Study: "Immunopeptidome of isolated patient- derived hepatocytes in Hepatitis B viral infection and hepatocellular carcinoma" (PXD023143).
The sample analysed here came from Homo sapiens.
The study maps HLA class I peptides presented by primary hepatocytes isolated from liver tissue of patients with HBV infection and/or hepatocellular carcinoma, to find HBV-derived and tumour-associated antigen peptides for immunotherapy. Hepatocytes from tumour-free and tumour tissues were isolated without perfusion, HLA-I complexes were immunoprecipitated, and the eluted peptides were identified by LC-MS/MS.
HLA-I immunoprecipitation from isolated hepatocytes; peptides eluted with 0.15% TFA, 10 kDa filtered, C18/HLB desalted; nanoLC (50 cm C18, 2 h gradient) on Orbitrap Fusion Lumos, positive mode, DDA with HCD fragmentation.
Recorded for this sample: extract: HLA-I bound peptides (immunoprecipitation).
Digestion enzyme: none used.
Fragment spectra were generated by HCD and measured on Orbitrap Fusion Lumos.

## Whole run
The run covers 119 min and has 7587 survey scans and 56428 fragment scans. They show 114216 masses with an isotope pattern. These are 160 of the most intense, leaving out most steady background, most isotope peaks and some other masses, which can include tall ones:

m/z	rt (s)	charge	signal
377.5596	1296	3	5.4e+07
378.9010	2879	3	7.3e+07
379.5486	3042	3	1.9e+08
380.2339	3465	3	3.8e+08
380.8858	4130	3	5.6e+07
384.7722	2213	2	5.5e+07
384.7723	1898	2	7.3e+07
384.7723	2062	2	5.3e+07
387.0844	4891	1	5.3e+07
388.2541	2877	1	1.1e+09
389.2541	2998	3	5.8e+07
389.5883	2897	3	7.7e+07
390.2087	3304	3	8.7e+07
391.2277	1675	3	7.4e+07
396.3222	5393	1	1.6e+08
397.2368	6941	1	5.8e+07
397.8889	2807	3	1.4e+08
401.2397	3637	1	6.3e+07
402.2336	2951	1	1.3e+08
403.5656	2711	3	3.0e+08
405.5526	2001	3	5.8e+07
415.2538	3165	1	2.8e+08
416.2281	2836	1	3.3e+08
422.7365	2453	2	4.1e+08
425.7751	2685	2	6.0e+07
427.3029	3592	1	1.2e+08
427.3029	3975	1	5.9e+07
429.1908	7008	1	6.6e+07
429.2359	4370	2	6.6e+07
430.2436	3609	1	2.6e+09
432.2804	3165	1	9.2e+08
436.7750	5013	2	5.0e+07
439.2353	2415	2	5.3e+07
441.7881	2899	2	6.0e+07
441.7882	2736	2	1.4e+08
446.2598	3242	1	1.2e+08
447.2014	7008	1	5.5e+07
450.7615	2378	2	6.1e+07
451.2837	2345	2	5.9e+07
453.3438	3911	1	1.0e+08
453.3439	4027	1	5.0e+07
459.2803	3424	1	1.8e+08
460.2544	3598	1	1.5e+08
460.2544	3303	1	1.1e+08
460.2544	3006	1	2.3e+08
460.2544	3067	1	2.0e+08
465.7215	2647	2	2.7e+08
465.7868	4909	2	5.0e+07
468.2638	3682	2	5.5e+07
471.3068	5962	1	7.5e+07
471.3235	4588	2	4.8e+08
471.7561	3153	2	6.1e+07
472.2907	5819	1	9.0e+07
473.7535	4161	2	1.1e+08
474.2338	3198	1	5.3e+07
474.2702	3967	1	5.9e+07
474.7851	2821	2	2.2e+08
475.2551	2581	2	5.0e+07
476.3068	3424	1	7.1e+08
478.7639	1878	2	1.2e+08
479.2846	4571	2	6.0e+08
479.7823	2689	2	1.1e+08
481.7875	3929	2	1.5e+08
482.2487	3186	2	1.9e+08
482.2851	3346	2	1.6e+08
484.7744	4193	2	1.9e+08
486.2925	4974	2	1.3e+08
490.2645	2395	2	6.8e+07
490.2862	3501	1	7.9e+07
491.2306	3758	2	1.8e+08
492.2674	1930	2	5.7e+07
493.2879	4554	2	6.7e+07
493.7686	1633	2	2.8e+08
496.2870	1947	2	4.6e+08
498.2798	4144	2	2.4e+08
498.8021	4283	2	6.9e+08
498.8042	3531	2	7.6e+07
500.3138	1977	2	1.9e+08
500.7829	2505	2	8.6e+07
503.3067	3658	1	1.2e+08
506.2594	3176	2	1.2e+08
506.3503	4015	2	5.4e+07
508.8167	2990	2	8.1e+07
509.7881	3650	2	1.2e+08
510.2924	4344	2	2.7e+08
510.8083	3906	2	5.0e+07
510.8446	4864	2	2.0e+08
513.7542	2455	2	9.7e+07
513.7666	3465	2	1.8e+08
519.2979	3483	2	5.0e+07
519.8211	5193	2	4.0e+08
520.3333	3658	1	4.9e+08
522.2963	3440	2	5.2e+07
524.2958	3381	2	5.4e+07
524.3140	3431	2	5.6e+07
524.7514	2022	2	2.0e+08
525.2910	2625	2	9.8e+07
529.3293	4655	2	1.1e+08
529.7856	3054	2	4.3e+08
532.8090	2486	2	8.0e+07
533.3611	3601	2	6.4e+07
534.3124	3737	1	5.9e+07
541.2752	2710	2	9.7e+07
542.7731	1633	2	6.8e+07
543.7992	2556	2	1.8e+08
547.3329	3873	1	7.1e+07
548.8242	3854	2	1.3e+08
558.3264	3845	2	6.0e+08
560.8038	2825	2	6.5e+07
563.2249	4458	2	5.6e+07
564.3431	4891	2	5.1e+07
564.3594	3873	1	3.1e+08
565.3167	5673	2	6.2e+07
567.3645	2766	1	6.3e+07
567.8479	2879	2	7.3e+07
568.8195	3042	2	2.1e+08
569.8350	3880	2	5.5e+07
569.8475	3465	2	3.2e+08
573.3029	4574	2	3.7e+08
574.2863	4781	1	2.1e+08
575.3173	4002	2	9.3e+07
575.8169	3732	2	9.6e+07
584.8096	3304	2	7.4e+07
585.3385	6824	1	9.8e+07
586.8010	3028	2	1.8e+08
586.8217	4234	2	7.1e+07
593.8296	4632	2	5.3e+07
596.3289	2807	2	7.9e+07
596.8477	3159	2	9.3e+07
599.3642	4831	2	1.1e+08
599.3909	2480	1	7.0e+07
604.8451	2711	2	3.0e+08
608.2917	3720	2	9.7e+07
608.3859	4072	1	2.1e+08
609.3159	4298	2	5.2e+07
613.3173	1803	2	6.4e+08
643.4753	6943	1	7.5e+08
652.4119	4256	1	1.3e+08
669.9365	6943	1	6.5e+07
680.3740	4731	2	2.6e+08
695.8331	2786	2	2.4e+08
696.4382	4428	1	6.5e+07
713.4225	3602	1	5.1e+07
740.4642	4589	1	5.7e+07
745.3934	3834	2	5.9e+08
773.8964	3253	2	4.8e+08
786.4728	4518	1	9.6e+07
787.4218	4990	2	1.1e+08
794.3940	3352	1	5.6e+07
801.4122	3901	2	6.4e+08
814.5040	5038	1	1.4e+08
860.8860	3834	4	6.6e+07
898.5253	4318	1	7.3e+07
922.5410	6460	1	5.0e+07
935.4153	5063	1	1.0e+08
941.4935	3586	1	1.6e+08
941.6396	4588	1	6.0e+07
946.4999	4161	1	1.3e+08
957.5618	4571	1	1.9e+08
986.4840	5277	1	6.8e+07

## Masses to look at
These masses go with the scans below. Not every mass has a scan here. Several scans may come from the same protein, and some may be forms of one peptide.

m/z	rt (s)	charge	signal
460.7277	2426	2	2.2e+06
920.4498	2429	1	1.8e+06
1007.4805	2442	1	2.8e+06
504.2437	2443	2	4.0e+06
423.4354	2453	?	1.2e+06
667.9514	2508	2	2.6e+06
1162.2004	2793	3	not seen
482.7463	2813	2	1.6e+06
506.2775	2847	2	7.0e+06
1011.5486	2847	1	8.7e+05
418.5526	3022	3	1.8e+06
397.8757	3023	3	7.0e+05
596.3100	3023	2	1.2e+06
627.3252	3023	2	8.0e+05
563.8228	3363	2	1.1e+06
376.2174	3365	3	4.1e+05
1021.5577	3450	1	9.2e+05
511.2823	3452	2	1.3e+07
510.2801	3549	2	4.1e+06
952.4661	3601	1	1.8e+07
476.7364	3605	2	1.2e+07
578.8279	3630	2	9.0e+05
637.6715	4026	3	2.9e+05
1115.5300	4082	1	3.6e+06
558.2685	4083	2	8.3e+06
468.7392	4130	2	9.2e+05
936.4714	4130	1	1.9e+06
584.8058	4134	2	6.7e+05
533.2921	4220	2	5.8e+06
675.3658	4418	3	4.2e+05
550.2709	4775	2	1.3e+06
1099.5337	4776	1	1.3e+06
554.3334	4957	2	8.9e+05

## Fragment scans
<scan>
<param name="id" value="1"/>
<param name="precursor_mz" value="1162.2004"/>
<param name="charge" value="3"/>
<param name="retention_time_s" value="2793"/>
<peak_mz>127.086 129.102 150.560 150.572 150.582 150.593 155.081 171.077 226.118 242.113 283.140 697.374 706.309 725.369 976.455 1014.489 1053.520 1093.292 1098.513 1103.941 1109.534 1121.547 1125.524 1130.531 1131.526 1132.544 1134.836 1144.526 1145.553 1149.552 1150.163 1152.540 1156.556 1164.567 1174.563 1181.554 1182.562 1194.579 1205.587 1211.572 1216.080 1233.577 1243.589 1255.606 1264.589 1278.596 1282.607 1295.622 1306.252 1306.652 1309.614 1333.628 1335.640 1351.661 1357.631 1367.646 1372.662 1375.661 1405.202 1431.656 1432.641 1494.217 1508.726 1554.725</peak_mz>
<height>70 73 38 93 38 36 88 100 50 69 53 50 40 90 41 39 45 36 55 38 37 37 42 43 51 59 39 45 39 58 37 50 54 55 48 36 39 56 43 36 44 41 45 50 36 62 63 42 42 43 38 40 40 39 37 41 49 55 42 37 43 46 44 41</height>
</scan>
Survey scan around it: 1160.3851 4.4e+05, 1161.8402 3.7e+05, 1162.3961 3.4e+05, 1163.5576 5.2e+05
Fragment ions: -
Putative peptide: unknown

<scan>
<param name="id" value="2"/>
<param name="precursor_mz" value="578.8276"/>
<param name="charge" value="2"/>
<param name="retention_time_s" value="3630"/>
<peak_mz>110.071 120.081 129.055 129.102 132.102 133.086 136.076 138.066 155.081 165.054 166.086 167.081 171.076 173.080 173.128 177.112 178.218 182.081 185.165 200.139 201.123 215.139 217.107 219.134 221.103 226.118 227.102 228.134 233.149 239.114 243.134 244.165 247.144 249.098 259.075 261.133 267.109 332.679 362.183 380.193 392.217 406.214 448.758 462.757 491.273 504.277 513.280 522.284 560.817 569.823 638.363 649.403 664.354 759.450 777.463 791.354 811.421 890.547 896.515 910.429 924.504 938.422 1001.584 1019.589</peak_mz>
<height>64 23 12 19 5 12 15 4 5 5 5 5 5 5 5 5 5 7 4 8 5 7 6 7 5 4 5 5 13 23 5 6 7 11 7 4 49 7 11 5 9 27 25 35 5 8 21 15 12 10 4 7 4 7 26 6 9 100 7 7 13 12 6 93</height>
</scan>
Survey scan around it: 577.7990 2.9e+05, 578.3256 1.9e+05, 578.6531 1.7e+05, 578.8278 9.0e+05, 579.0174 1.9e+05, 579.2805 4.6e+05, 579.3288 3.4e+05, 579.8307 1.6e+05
Fragment ions: 110.071 -> immonium H, 120.081 -> immonium F, 132.102 -> y_1, 215.139 -> y_2-18, 233.149 -> y_2, 239.114 -> a_2, 243.134 -> int. EI, 249.098 -> b_2-18, 267.109 -> b_2, 332.679 -> b_5^2, 362.183 -> b_3-18, 380.193 -> b_3, 406.214 -> b_6^2, 462.757 -> b_7^2, 504.277 -> b_8-18^2, 513.280 -> b_8^2, 569.823 -> p-18^2, 649.403 -> y_5, 664.354 -> b_5, 759.450 -> y_6-18, 777.463 -> y_6, 811.421 -> b_6, 890.547 -> y_7, 896.515 -> a_7, 924.504 -> b_7, 1001.584 -> y_8-18, 1019.589 -> y_8
Putative peptide: HEIQRFITL [0.99]

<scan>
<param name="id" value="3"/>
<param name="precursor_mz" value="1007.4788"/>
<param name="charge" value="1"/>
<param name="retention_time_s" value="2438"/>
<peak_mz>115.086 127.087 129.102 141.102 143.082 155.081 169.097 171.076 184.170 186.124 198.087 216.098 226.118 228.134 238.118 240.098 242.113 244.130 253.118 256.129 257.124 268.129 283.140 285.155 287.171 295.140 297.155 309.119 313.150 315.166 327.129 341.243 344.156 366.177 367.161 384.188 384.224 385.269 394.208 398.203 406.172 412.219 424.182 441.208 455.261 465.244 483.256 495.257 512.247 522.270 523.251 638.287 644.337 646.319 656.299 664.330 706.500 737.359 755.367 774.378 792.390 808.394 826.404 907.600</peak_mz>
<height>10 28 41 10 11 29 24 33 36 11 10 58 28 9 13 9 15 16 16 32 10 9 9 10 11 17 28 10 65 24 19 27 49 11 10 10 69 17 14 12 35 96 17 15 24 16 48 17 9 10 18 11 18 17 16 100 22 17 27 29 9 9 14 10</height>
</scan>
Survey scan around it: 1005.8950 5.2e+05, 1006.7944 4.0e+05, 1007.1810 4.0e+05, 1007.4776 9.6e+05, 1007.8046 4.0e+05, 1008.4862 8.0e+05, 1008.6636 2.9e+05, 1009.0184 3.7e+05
Fragment ions: 216.098 -> b_2, 226.118 -> int. SGV-18, 228.134 -> int. GVA, 238.118 -> int. PAS-18, 244.130 -> int. SGV, 253.118 -> y_2, 256.129 -> int. PAS, 297.155 -> int. QPA, 313.150 -> int. PASG, 315.166 -> int. ASGV, 344.156 -> b_3, 384.188 -> int. QPAS, 412.219 -> int. PASGV, 441.208 -> b_4, 483.256 -> int. PASGVA, 512.247 -> b_5, 638.287 -> b_7-18, 646.319 -> y_7-18, 656.299 -> b_7, 664.330 -> y_7, 737.359 -> b_8-18, 755.367 -> b_8, 774.378 -> y_8-18, 792.390 -> y_8, 808.394 -> b_9-18, 826.404 -> b_9
Putative peptide: SQQPASGVAY [0.99]

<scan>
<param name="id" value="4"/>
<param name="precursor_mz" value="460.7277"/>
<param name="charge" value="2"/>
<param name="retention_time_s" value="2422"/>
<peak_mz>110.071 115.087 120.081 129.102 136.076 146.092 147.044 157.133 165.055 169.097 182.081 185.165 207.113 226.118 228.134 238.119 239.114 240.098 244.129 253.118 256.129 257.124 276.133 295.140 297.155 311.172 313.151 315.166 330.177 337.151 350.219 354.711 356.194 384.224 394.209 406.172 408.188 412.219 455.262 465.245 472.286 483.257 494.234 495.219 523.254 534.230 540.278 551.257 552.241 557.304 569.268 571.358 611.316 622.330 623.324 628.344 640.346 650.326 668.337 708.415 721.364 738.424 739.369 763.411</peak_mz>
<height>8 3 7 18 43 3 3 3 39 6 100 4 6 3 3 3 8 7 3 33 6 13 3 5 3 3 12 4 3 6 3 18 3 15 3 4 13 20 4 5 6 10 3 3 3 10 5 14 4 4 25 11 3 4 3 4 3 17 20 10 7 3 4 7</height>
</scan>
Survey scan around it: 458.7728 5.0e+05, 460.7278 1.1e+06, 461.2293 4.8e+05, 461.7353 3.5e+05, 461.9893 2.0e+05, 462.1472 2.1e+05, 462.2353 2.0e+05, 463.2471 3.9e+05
Relative to scan 3, the neutral mass is about 87.03 Da lighter. Recurring here: that scan's y_2. Moved by the same mass: that scan's b_3 to 257.124 (b_2 here), b_7 to 569.268 (b_6 here), b_8 to 668.337 (b_7 here), b_9 to 739.369 (b_8 here).
Fragment ions: 136.076 -> immonium Y, 169.097 -> int. PA, 182.081 -> y_1, 226.118 -> int. QP, 228.134 -> int. GVA, 238.119 -> int. PAS-18, 239.114 -> b_2-18, 240.098 -> b_2-17, 244.129 -> int. SGV, 253.118 -> y_2, 256.129 -> int. PAS, 257.124 -> b_2, 297.155 -> int. QPA, 313.151 -> int. PASG, 315.166 -> int. ASGV, 337.151 -> b_3-17, 408.188 -> b_4-17, 412.219 -> int. PASGV, 483.257 -> int. PASGVA, 494.234 -> b_5-18, 495.219 -> b_5-17, 551.257 -> b_6-18, 552.241 -> b_6-17, 569.268 -> b_6, 640.346 -> a_7, 650.326 -> b_7-18, 668.337 -> b_7, 721.364 -> b_8-18, 739.369 -> b_8
Putative peptide: QQPASGVAY [0.99]

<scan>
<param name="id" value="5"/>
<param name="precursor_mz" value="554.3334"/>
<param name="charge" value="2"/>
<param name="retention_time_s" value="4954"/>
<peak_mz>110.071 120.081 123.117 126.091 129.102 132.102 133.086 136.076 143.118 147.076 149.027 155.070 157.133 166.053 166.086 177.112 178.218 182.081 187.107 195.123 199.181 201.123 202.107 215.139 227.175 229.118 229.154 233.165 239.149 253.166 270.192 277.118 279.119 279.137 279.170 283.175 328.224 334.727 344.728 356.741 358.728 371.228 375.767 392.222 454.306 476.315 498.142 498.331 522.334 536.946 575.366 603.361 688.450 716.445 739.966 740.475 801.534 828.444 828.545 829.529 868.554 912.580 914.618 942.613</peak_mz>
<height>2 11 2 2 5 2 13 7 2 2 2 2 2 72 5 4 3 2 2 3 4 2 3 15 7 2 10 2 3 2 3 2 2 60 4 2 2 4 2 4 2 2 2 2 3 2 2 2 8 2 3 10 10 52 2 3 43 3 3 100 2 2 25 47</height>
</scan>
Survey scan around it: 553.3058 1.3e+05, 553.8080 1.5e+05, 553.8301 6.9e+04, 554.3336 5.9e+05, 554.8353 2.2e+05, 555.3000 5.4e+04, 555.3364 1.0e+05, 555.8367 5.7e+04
Fragment ions: 136.076 -> immonium Y, 166.053 -> y_1, 199.181 -> int. LL-28, 215.139 -> y_2-64, 227.175 -> int. LL, 253.166 -> b_2-17, 270.192 -> b_2, 279.137 -> y_2, 328.224 -> y_3-64, 358.728 -> b_6^2, 392.222 -> y_3, 522.334 -> p-64^2, 575.366 -> a_5, 603.361 -> b_5, 688.450 -> a_6, 716.445 -> b_6, 801.534 -> a_7, 829.529 -> b_7, 914.618 -> a_8, 942.613 -> b_8
Putative peptide: LRYGLLILM[Oxidation] [0.99]

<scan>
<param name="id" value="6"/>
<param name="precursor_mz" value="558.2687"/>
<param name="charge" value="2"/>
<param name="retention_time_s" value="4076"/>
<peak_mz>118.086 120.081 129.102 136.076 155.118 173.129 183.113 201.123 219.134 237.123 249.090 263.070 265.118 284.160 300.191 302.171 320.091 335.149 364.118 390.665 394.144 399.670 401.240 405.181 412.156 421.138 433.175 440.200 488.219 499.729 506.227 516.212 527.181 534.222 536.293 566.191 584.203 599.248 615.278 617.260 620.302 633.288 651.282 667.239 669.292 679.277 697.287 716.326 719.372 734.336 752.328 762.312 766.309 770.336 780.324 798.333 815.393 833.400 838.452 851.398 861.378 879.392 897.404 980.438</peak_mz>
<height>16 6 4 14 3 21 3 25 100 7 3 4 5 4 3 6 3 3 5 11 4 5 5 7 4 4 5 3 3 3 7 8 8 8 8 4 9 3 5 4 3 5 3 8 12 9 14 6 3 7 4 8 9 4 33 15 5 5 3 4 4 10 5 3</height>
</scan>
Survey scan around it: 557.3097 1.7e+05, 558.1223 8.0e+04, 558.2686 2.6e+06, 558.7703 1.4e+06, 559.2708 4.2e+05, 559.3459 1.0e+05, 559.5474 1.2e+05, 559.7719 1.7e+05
Fragment ions: 118.086 -> y_1, 136.076 -> immonium Y, 201.123 -> y_2-18, 219.134 -> y_2, 237.123 -> a_2, 249.090 -> int. TM[Oxidation], 263.070 -> int. M[Oxidation]D, 265.118 -> b_2, 284.160 -> int. TVT-18, 300.191 -> y_3-18, 302.171 -> int. TVT, 320.091 -> int. M[Oxidation]DG, 364.118 -> int. TM[Oxidation]D, 394.144 -> b_3-18, 401.240 -> y_4-18, 412.156 -> b_3, 421.138 -> int. TM[Oxidation]DG, 433.175 -> int. M[Oxidation]DGI, 527.181 -> b_4, 566.191 -> b_5-18, 584.203 -> b_5, 633.288 -> b_6-64, 669.292 -> a_6, 679.277 -> b_6-18, 697.287 -> b_6, 734.336 -> b_7-64, 770.336 -> a_7, 780.324 -> b_7-18, 798.333 -> b_7, 833.400 -> y_8-18, 879.392 -> b_8-18, 897.404 -> b_8, 980.438 -> b_9-18
Putative peptide: YTM[Oxidation]DGITVTV [0.99]

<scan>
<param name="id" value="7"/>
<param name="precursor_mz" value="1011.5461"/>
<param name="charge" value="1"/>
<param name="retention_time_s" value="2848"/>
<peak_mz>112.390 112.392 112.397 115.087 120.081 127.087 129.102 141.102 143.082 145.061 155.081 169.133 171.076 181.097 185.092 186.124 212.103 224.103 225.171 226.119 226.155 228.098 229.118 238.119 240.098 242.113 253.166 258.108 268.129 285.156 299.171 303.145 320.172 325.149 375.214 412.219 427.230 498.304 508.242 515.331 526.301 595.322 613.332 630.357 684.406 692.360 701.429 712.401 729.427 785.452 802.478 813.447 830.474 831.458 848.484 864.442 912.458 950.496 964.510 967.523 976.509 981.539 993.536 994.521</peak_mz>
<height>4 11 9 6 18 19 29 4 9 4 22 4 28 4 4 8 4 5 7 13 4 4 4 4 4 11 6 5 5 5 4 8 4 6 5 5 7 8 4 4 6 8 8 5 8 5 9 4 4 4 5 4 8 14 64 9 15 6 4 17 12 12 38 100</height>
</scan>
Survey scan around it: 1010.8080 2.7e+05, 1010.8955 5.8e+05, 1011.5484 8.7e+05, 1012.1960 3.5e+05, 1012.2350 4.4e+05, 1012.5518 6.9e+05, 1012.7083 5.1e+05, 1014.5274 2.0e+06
Fragment ions: 427.230 -> b_4-17, 526.301 -> b_5-17, 613.332 -> b_6-17, 630.357 -> b_6, 701.429 -> a_7, 712.401 -> b_7-17, 729.427 -> b_7, 802.478 -> a_8, 813.447 -> b_8-17, 830.474 -> b_8, 993.536 -> p-18, 994.521 -> p-17
Putative peptide: RLSSVSVTY [0.90]

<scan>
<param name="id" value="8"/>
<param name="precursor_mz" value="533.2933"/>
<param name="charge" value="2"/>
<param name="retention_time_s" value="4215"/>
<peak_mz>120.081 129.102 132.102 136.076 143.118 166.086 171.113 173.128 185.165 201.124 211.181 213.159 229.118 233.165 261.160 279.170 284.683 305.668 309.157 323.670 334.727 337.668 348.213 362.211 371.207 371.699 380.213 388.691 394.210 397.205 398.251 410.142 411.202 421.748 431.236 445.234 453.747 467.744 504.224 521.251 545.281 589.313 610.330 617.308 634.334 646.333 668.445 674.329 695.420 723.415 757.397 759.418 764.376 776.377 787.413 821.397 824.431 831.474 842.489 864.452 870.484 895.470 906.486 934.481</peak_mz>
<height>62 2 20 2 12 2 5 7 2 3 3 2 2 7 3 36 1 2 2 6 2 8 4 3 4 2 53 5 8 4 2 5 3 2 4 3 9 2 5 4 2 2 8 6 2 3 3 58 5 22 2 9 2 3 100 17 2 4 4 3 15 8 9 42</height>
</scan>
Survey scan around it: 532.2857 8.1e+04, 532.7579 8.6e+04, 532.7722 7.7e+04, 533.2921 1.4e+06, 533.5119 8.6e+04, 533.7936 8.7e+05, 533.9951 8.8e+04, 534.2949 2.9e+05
Fragment ions: 120.081 -> immonium F, 132.102 -> y_1, 143.118 -> a_2, 171.113 -> b_2, 261.160 -> y_2-18, 279.170 -> y_2, 337.668 -> b_6^2, 394.210 -> b_7^2, 398.251 -> b_4, 467.744 -> b_8^2, 504.224 -> int. ARM[Oxidation]E, 545.281 -> b_5, 610.330 -> b_6-64, 646.333 -> a_6, 674.329 -> b_6, 723.415 -> b_7-64, 759.418 -> a_7, 787.413 -> b_7, 824.431 -> y_6, 831.474 -> y_7-64, 870.484 -> b_8-64, 895.470 -> y_7, 906.486 -> a_8, 934.481 -> b_8
Putative peptide: GLARM[Oxidation]ELFL [0.99]

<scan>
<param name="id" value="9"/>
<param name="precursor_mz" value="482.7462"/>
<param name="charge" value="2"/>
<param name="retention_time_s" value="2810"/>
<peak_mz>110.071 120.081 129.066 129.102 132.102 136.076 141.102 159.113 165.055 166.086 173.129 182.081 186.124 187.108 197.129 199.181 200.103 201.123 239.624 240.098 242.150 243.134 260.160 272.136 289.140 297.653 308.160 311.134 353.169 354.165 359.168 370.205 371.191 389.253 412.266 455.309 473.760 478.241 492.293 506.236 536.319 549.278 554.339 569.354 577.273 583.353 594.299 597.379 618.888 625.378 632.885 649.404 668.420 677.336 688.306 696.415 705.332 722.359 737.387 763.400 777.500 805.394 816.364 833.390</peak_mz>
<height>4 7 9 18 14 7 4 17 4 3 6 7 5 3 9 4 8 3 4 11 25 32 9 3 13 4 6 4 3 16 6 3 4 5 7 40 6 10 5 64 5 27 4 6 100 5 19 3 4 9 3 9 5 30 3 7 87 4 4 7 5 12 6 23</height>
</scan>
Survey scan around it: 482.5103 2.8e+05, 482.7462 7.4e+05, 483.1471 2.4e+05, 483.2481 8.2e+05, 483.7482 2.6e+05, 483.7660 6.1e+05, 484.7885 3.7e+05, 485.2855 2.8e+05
Fragment ions: 120.081 -> immonium F, 132.102 -> y_1, 200.103 -> int. AQ, 242.150 -> y_2-18, 243.134 -> y_2-17, 260.160 -> y_2, 272.136 -> b_2, 289.140 -> b_5^2, 353.169 -> b_6^2, 359.168 -> b_3, 371.191 -> y_3-17, 478.241 -> a_4, 506.236 -> b_4, 549.278 -> a_5, 577.273 -> b_5, 677.336 -> a_6, 688.306 -> b_6-17, 705.332 -> b_6, 805.394 -> a_7, 816.364 -> b_7-17, 833.390 -> b_7
Putative peptide: RDSFAQQL [0.99]

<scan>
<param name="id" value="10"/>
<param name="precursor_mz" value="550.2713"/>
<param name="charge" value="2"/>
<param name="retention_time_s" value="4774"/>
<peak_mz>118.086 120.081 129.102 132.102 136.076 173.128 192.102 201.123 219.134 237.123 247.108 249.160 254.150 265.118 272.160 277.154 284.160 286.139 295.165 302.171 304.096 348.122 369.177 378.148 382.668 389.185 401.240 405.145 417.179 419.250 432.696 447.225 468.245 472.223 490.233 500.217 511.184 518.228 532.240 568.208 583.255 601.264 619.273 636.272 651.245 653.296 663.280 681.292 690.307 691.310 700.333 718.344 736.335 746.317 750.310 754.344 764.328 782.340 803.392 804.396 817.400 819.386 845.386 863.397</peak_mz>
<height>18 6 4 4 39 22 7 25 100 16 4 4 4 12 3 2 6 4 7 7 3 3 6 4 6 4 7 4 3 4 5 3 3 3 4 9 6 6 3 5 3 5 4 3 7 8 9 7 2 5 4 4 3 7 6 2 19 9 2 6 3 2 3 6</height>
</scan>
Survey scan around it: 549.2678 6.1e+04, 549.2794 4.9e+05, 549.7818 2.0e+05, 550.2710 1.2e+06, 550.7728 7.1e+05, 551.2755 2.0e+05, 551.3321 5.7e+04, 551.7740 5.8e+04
Relative to scan 6, this peptide measures about 15.99 Da lighter. Shared peaks include that scan's b_2, y_1 and y_2. Moved by the same mass: scan 6's b_4 to 511.184, b_5 to 568.208, b_6 to 681.292, b_7 to 782.340.
Fragment ions: 118.086 -> y_1, 136.076 -> immonium Y, 201.123 -> y_2-18, 219.134 -> y_2, 237.123 -> a_2, 247.108 -> b_2-18, 254.150 -> int. GIT-18, 265.118 -> b_2, 272.160 -> int. GIT, 284.160 -> int. TVT-18, 286.139 -> int. DGI, 302.171 -> int. TVT, 304.096 -> int. MDG, 348.122 -> int. TMD, 378.148 -> b_3-18, 401.240 -> y_4-18, 405.145 -> int. TMDG, 417.179 -> int. MDGI, 419.250 -> y_4, 511.184 -> b_4, 568.208 -> b_5, 653.296 -> a_6, 663.280 -> b_6-18, 681.292 -> b_6, 754.344 -> a_7, 764.328 -> b_7-18, 782.340 -> b_7, 863.397 -> b_8-18
Putative peptide: YTMDGITVTV [0.99]

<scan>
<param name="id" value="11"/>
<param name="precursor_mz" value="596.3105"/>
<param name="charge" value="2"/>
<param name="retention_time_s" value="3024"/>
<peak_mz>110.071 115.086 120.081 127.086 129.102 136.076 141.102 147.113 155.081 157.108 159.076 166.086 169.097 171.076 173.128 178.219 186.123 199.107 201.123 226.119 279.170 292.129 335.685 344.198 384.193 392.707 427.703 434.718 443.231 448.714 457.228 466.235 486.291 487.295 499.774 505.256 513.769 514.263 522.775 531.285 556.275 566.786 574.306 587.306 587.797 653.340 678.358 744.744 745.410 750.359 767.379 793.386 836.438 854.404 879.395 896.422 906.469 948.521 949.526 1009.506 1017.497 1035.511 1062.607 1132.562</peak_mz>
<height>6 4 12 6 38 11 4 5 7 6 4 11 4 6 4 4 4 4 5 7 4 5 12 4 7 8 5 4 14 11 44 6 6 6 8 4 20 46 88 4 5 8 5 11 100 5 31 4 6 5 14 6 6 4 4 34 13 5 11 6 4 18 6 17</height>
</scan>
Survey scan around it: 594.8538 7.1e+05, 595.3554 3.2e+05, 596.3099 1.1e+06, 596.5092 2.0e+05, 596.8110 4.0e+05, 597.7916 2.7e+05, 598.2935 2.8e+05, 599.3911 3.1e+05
Fragment ions: 120.081 -> immonium F, 166.086 -> y_1, 279.170 -> y_2, 335.685 -> b_5^2, 384.193 -> b_6-17^2, 392.707 -> b_6^2, 448.714 -> b_7-17^2, 457.228 -> b_7^2, 505.256 -> b_8-17^2, 513.769 -> b_8^2, 514.263 -> b_4, 587.306 -> p-18^2, 587.797 -> p-17^2, 653.340 -> b_5-17, 678.358 -> y_5, 767.379 -> b_6-17, 793.386 -> y_6, 896.422 -> b_7-17, 906.469 -> y_7, 1009.506 -> b_8-17, 1017.497 -> y_8-18, 1035.511 -> y_8
Putative peptide: RELDRNELF [0.99]

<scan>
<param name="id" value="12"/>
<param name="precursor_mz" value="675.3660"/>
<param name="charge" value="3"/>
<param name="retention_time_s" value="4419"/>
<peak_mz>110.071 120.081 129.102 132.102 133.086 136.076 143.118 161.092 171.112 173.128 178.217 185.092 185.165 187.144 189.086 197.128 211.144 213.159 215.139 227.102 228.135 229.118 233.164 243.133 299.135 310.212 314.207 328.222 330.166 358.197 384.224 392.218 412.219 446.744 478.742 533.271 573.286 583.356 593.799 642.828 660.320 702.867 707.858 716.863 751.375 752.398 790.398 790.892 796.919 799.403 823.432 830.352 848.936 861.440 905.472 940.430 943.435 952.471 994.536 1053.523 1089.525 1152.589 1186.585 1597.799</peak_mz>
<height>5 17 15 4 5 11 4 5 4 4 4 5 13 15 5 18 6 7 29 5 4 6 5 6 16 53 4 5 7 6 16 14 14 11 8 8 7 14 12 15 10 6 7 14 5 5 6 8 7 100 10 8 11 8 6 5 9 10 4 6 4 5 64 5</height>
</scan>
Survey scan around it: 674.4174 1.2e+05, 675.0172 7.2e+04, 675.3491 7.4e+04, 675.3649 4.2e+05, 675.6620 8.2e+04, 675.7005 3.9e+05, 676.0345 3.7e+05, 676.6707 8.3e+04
Fragment ions: 110.071 -> immonium H, 120.081 -> immonium F, 185.092 -> int. PS, 185.165 -> int. LV-28, 187.144 -> a_2, 197.128 -> b_2-18, 211.144 -> int. LP, 213.159 -> int. LV, 215.139 -> b_2, 228.135 -> int. NL, 299.135 -> int. PSN, 310.212 -> b_3-18, 314.207 -> int. TLV, 328.222 -> b_3, 330.166 -> int. DTI, 412.219 -> y_7^2, 593.799 -> y_10^2, 752.398 -> y_6, 790.398 -> y_14-18^2, 790.892 -> y_14-17^2, 799.403 -> y_14^2, 823.432 -> y_7, 848.936 -> y_15^2, 905.472 -> y_16^2, 952.471 -> y_8, 1089.525 -> y_9, 1186.585 -> y_10, 1597.799 -> y_14
Putative peptide: ITLVPSNLPHEATRDTIF [0.90]

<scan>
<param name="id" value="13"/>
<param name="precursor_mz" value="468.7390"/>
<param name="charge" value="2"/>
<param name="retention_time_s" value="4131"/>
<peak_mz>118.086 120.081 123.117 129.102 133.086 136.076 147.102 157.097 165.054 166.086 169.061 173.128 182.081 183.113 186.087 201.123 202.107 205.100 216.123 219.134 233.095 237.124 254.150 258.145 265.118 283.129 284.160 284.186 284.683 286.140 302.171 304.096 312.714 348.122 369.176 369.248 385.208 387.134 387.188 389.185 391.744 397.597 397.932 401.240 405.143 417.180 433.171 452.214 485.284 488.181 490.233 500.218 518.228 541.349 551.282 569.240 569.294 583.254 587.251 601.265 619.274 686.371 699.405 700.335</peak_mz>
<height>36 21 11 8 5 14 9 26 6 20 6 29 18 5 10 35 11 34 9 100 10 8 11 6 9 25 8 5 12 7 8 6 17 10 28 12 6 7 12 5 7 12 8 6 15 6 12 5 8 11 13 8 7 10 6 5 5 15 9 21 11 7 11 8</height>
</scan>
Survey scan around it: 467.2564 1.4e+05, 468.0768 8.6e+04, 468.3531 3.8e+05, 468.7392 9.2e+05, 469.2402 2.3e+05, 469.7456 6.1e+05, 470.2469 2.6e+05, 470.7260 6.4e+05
Relative to scan 10, this peptide measures about 163.06 Da lighter. Recurring here: that scan's y_1 and y_2. Moved by the same mass: scan 10's b_4 to 348.122 (b_3 here), b_5 to 405.143 (b_4 here), b_6 to 518.228 (b_5 here), b_7 to 619.274 (b_6 here).
Fragment ions: 118.086 -> y_1, 201.123 -> y_2-18, 205.100 -> a_2, 219.134 -> y_2, 233.095 -> b_2, 284.160 -> int. TVT-18, 286.140 -> int. DGI, 302.171 -> int. TVT, 304.096 -> int. MDG, 348.122 -> b_3, 387.134 -> b_4-18, 387.188 -> int. DGIT, 401.240 -> y_4-18, 405.143 -> b_4, 417.180 -> int. MDGI, 490.233 -> a_5, 500.218 -> b_5-18, 518.228 -> b_5, 601.265 -> b_6-18, 619.274 -> b_6, 686.371 -> y_7-18, 700.335 -> b_7-18
Putative peptide: TMDGITVTV [0.99]

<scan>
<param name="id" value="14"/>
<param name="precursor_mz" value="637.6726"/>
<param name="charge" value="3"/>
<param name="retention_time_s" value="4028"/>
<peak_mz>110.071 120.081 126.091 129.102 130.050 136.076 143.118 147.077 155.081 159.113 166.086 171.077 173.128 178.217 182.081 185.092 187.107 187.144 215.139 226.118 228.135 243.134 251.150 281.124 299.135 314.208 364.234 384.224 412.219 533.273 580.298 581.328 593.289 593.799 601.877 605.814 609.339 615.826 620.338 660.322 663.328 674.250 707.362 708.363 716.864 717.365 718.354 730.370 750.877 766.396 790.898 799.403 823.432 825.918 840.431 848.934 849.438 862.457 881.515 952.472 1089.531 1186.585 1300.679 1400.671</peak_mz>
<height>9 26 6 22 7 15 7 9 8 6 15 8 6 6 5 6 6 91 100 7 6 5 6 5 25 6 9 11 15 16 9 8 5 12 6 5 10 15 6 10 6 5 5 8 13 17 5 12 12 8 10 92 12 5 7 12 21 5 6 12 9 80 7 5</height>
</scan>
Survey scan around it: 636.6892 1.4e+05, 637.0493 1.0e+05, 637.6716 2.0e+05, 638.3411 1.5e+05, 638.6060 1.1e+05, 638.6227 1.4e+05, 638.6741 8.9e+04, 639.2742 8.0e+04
Compared with scan 12, this peptide measures about 113.08 Da lighter. Recurring here: that scan's y_7, y_7^2, y_8, y_9, y_10, y_10^2, y_14^2 and y_15^2. Shifted by that mass: scan 12's b_3 to 215.139 (b_2 here).
Fragment ions: 110.071 -> immonium H, 120.081 -> immonium F, 166.086 -> y_1, 185.092 -> int. PS, 187.144 -> a_2, 215.139 -> b_2, 228.135 -> int. NL, 281.124 -> int. PSN-18, 299.135 -> int. PSN, 314.208 -> b_3, 412.219 -> y_7^2, 533.273 -> y_14^3, 593.799 -> y_10^2, 707.362 -> y_12^2, 750.877 -> y_13^2, 766.396 -> b_14^2, 799.403 -> y_14^2, 823.432 -> y_7, 840.431 -> y_15-17^2, 848.934 -> y_15^2, 849.438 -> y_15^2 isotope, 952.472 -> y_8, 1089.531 -> y_9, 1186.585 -> y_10
Putative peptide: TLVPSNLPHEATRDTIF [0.99]

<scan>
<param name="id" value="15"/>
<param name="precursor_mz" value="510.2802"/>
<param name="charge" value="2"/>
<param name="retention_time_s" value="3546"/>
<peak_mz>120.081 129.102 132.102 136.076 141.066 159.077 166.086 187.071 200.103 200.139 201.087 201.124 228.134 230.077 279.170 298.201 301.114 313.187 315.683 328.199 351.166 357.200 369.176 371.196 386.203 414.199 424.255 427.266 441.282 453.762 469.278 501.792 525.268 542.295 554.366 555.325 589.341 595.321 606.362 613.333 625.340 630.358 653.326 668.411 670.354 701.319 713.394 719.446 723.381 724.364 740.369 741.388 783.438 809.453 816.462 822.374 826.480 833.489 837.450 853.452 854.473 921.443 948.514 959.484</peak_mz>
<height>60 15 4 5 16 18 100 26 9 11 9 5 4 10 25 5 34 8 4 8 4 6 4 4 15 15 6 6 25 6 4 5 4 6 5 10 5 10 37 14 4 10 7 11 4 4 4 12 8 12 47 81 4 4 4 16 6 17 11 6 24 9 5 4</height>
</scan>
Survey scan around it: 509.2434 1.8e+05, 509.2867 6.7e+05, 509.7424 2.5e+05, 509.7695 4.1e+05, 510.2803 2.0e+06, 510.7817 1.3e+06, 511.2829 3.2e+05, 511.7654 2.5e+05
Fragment ions: 120.081 -> immonium F, 159.077 -> a_2, 166.086 -> y_1, 187.071 -> b_2, 200.103 -> int. AQ, 200.139 -> int. KA, 228.134 -> int. NI, 230.077 -> int. DN, 279.170 -> y_2, 301.114 -> b_3, 313.187 -> int. AQL, 328.199 -> int. KAQ, 371.196 -> b_7^2, 386.203 -> a_4, 414.199 -> b_4, 427.266 -> int. NIKA, 441.282 -> int. IKAQ, 525.268 -> b_5-17, 542.295 -> b_5, 589.341 -> y_5-17, 595.321 -> b_6-18, 606.362 -> y_5, 613.333 -> b_6, 713.394 -> a_7, 719.446 -> y_6, 723.381 -> b_7-18, 724.364 -> b_7-17, 741.388 -> b_7, 816.462 -> y_7-17, 826.480 -> a_8, 833.489 -> y_7, 837.450 -> b_8-17, 854.473 -> b_8, 948.514 -> y_8
Putative peptide: ADNIKAQLF [0.99]

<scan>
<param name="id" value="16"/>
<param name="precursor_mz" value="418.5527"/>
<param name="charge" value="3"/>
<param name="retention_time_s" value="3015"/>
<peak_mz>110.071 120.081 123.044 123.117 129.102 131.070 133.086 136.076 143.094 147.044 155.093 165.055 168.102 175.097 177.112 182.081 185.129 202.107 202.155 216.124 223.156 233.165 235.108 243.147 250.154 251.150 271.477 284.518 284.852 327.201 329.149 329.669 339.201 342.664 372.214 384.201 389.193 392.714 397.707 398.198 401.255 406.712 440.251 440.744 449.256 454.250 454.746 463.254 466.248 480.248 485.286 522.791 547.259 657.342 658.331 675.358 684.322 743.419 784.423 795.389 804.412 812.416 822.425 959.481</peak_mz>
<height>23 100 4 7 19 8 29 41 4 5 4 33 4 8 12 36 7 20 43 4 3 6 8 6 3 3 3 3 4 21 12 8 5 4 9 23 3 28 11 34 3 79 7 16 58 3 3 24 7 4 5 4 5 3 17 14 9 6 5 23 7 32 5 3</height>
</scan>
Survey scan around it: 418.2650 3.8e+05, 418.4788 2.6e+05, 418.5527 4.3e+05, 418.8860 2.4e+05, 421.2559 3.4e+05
Fragment ions: 110.071 -> immonium H, 120.081 -> b_2-18^2, 136.076 -> immonium Y, 182.081 -> y_1, 223.156 -> int. HI-28, 251.150 -> int. HI, 329.149 -> y_2, 329.669 -> b_5-17^2, 397.707 -> b_6-18^2, 398.198 -> b_6-17^2, 406.712 -> b_6^2, 454.250 -> b_7-18^2, 454.746 -> b_7-17^2, 463.254 -> b_7^2, 547.259 -> int. QRFD, 657.342 -> b_5-18, 658.331 -> b_5-17, 675.358 -> b_5, 784.423 -> a_6, 795.389 -> b_6-17, 812.416 -> b_6
Putative peptide: KQRFDHIFY [0.99]

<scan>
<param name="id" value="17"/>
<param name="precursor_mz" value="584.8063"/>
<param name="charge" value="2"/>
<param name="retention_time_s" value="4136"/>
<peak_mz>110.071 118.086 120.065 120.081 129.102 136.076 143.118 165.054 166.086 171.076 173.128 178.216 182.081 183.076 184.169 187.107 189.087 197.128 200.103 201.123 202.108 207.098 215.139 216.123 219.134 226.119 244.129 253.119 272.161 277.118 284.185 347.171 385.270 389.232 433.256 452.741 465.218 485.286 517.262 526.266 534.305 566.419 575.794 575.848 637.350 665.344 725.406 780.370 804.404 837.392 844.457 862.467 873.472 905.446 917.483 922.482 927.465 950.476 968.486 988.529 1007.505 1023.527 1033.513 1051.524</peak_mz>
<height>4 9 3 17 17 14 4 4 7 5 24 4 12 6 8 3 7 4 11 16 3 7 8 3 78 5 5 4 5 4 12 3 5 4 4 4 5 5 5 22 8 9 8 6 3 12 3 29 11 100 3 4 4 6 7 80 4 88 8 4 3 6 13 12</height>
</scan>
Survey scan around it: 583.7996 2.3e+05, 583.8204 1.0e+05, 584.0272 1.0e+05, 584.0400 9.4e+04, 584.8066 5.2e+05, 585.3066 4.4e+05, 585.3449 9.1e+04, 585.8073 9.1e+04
Fragment ions: 118.086 -> y_1, 136.076 -> immonium Y, 197.128 -> int. IT-18, 201.123 -> y_2-18, 215.139 -> int. IT, 219.134 -> y_2, 272.161 -> int. GIT, 433.256 -> b_3, 517.262 -> b_9-18^2, 526.266 -> b_9^2, 534.305 -> b_4, 575.794 -> p-18^2, 637.350 -> a_5, 665.344 -> b_5, 780.370 -> b_6, 837.392 -> b_7, 922.482 -> a_8, 950.476 -> b_8, 1023.527 -> a_9, 1033.513 -> b_9-18, 1051.524 -> b_9
Putative peptide: RLYTMDGITV [0.99]

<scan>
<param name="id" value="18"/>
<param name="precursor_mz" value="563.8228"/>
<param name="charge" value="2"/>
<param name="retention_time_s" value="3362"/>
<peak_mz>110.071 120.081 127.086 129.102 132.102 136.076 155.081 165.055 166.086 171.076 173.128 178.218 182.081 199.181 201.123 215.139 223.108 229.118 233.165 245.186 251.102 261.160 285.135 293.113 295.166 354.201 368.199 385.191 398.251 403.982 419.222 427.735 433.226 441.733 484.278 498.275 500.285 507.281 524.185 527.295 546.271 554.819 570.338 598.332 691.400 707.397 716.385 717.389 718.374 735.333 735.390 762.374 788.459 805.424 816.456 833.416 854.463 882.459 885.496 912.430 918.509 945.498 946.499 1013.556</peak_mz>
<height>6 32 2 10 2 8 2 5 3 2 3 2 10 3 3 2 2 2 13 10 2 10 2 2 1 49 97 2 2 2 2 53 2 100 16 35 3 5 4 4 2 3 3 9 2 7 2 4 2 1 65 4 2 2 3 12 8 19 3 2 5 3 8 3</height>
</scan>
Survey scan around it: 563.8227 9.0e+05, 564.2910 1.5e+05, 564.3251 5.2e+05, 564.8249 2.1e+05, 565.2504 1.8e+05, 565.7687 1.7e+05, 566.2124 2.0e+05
Fragment ions: 110.071 -> immonium H, 120.081 -> immonium F, 132.102 -> y_1, 233.165 -> int. FL-28, 245.186 -> y_2, 261.160 -> int. FL, 285.135 -> int. HF, 368.199 -> b_6^2, 398.251 -> b_3, 441.733 -> b_7^2, 498.275 -> b_8^2, 507.281 -> y_8^2, 527.295 -> b_4, 554.819 -> p-18^2, 570.338 -> a_5, 598.332 -> b_5, 707.397 -> a_6, 735.390 -> b_6, 854.463 -> a_7, 882.459 -> b_7, 885.496 -> y_7, 1013.556 -> y_8
Putative peptide: IQREAHFLL [0.99]

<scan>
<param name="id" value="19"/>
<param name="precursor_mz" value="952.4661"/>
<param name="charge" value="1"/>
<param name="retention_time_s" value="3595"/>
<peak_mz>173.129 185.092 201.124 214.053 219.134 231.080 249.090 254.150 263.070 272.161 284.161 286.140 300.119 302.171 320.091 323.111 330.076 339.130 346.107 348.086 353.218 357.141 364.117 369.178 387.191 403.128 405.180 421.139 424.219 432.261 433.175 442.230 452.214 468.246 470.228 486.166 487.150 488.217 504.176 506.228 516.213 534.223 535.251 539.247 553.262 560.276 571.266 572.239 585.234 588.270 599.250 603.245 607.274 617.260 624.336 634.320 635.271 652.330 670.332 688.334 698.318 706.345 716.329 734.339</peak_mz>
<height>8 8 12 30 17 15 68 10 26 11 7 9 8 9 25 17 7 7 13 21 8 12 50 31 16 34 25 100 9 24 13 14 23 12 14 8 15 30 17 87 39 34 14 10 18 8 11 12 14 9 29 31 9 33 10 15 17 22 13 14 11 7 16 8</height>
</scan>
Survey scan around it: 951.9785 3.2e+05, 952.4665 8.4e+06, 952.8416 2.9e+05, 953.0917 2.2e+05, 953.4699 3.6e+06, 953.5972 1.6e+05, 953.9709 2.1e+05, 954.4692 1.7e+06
Against scan 13, the neutral mass is about 16.00 Da heavier. Shared peaks include that scan's y_2. Shifted by that mass: that scan's b_2 to 249.090, b_3 to 364.117, b_4 to 421.139, b_5 to 534.223, b_6 to 635.271.
Fragment ions: 185.092 -> b_2-64, 201.124 -> y_2-18, 219.134 -> y_2, 249.090 -> b_2, 254.150 -> int. GIT-18, 272.161 -> int. GIT, 284.161 -> int. TVT-18, 286.140 -> int. DGI, 300.119 -> b_3-64, 302.171 -> int. TVT, 320.091 -> int. M[Oxidation]DG, 357.141 -> b_4-64, 364.117 -> b_3, 403.128 -> b_4-18, 421.139 -> b_4, 433.175 -> int. M[Oxidation]DGI, 470.228 -> b_5-64, 506.228 -> a_5, 516.213 -> b_5-18, 534.223 -> b_5, 607.274 -> a_6, 617.260 -> b_6-18, 635.271 -> b_6, 706.345 -> a_7, 716.329 -> b_7-18, 734.339 -> b_7
Putative peptide: TM[Oxidation]DGITVTV [0.99]

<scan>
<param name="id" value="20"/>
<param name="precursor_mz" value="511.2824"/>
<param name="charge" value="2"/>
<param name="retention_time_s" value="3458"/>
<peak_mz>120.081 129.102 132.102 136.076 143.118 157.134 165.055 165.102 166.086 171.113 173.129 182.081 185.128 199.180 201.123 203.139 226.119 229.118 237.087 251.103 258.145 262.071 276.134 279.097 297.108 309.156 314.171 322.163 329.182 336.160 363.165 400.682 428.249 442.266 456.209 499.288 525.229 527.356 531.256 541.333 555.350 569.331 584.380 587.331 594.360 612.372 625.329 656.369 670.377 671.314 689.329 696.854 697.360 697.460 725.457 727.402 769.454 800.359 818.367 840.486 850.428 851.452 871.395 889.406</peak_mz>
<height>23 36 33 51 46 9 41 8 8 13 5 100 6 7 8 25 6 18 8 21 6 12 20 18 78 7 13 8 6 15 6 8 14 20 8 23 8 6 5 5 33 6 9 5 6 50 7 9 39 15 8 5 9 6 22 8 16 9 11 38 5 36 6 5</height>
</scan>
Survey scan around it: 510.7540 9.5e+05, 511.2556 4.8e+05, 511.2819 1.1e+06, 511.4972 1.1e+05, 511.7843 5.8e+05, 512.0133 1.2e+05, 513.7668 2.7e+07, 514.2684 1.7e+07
Fragment ions: 136.076 -> immonium Y, 143.118 -> a_2, 157.134 -> int. AL-28, 171.113 -> b_2, 182.081 -> y_1, 185.128 -> int. AL, 201.123 -> int. LD-28, 229.118 -> int. LD, 258.145 -> int. KE, 279.097 -> y_2-18, 297.108 -> y_2, 314.171 -> int. EAL, 329.182 -> int. KEA, 428.249 -> b_4, 442.266 -> int. KEAL, 499.288 -> b_5, 584.380 -> a_6, 594.360 -> b_6-18, 612.372 -> b_6, 697.460 -> a_7, 725.457 -> b_7, 840.486 -> b_8, 851.452 -> y_7
Putative peptide: AVKEALLDY [0.99]
Likely also present: FQSPAGTEAL [z=2] - 132.102 -> y_1, 203.139 -> y_2, 276.134 -> b_2, 363.165 -> b_3, 531.256 -> b_5, 689.329 -> b_7, 818.367 -> b_8, 889.406 -> b_9

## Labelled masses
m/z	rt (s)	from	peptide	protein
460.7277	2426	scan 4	QQPASGVAY	ZFR
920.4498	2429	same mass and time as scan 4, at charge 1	QQPASGVAY	ZFR
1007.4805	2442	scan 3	SQQPASGVAY	ZFR
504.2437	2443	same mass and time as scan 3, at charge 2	SQQPASGVAY	ZFR
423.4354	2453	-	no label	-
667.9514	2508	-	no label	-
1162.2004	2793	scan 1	no label	-
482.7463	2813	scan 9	RDSFAQQL	FAM83H
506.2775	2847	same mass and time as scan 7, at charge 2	RLSSVSVTY	ETS2
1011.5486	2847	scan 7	RLSSVSVTY	ETS2
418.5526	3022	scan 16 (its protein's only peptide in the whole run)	KQRFDHIFY	ALDH3A2 (rests on one peptide)
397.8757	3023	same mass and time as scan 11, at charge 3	RELDRNELF	OPA1
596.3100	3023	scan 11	RELDRNELF	OPA1
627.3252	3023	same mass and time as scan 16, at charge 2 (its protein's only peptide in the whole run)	KQRFDHIFY	ALDH3A2 (rests on one peptide)
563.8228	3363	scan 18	IQREAHFLL	CYP2E1
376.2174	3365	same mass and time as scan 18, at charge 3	IQREAHFLL	CYP2E1
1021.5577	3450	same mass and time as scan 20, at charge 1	AVKEALLDY	CYP2E1
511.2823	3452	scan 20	AVKEALLDY	CYP2E1
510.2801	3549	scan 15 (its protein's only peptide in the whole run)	ADNIKAQLF	RAB24 (rests on one peptide)
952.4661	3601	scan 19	TM[Oxidation]DGITVTV	CYP2E1
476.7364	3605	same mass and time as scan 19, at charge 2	TM[Oxidation]DGITVTV	CYP2E1
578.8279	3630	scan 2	HEIQRFITL	CYP2E1
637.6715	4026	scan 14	TLVPSNLPHEATRDTIF	CYP2E1
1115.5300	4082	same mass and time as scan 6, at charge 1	YTM[Oxidation]DGITVTV	CYP2E1
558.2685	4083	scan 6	YTM[Oxidation]DGITVTV	CYP2E1
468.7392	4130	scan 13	TMDGITVTV	CYP2E1
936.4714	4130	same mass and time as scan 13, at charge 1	TMDGITVTV	CYP2E1
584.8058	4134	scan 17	RLYTMDGITV	CYP2E1
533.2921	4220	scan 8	GLARM[Oxidation]ELFL	CYP2E1 (or a close relative)
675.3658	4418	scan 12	ITLVPSNLPHEATRDTIF	CYP2E1
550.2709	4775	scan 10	YTMDGITVTV	CYP2E1
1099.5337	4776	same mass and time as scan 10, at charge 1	YTMDGITVTV	CYP2E1
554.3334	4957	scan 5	LRYGLLILM[Oxidation]	CYP2E1

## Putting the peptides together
- Scans 2, 5, 6, 8, 10, 12, 13, 14, 17, 18, 19 and 20: 10 peptides of Cytochrome P450 2E1 (CYP2E1, P05181). These scans cover residues 85-93, 147-155, 282-293, 308-316, 355-378 and 441-449 of its 493 residues. 1 of the peptides could also come from a close relative.
- Scans 3 and 4: 2 peptides of Zinc finger RNA-binding protein (ZFR, Q96KR1). These scans cover residues 46-55 of its 1074 residues.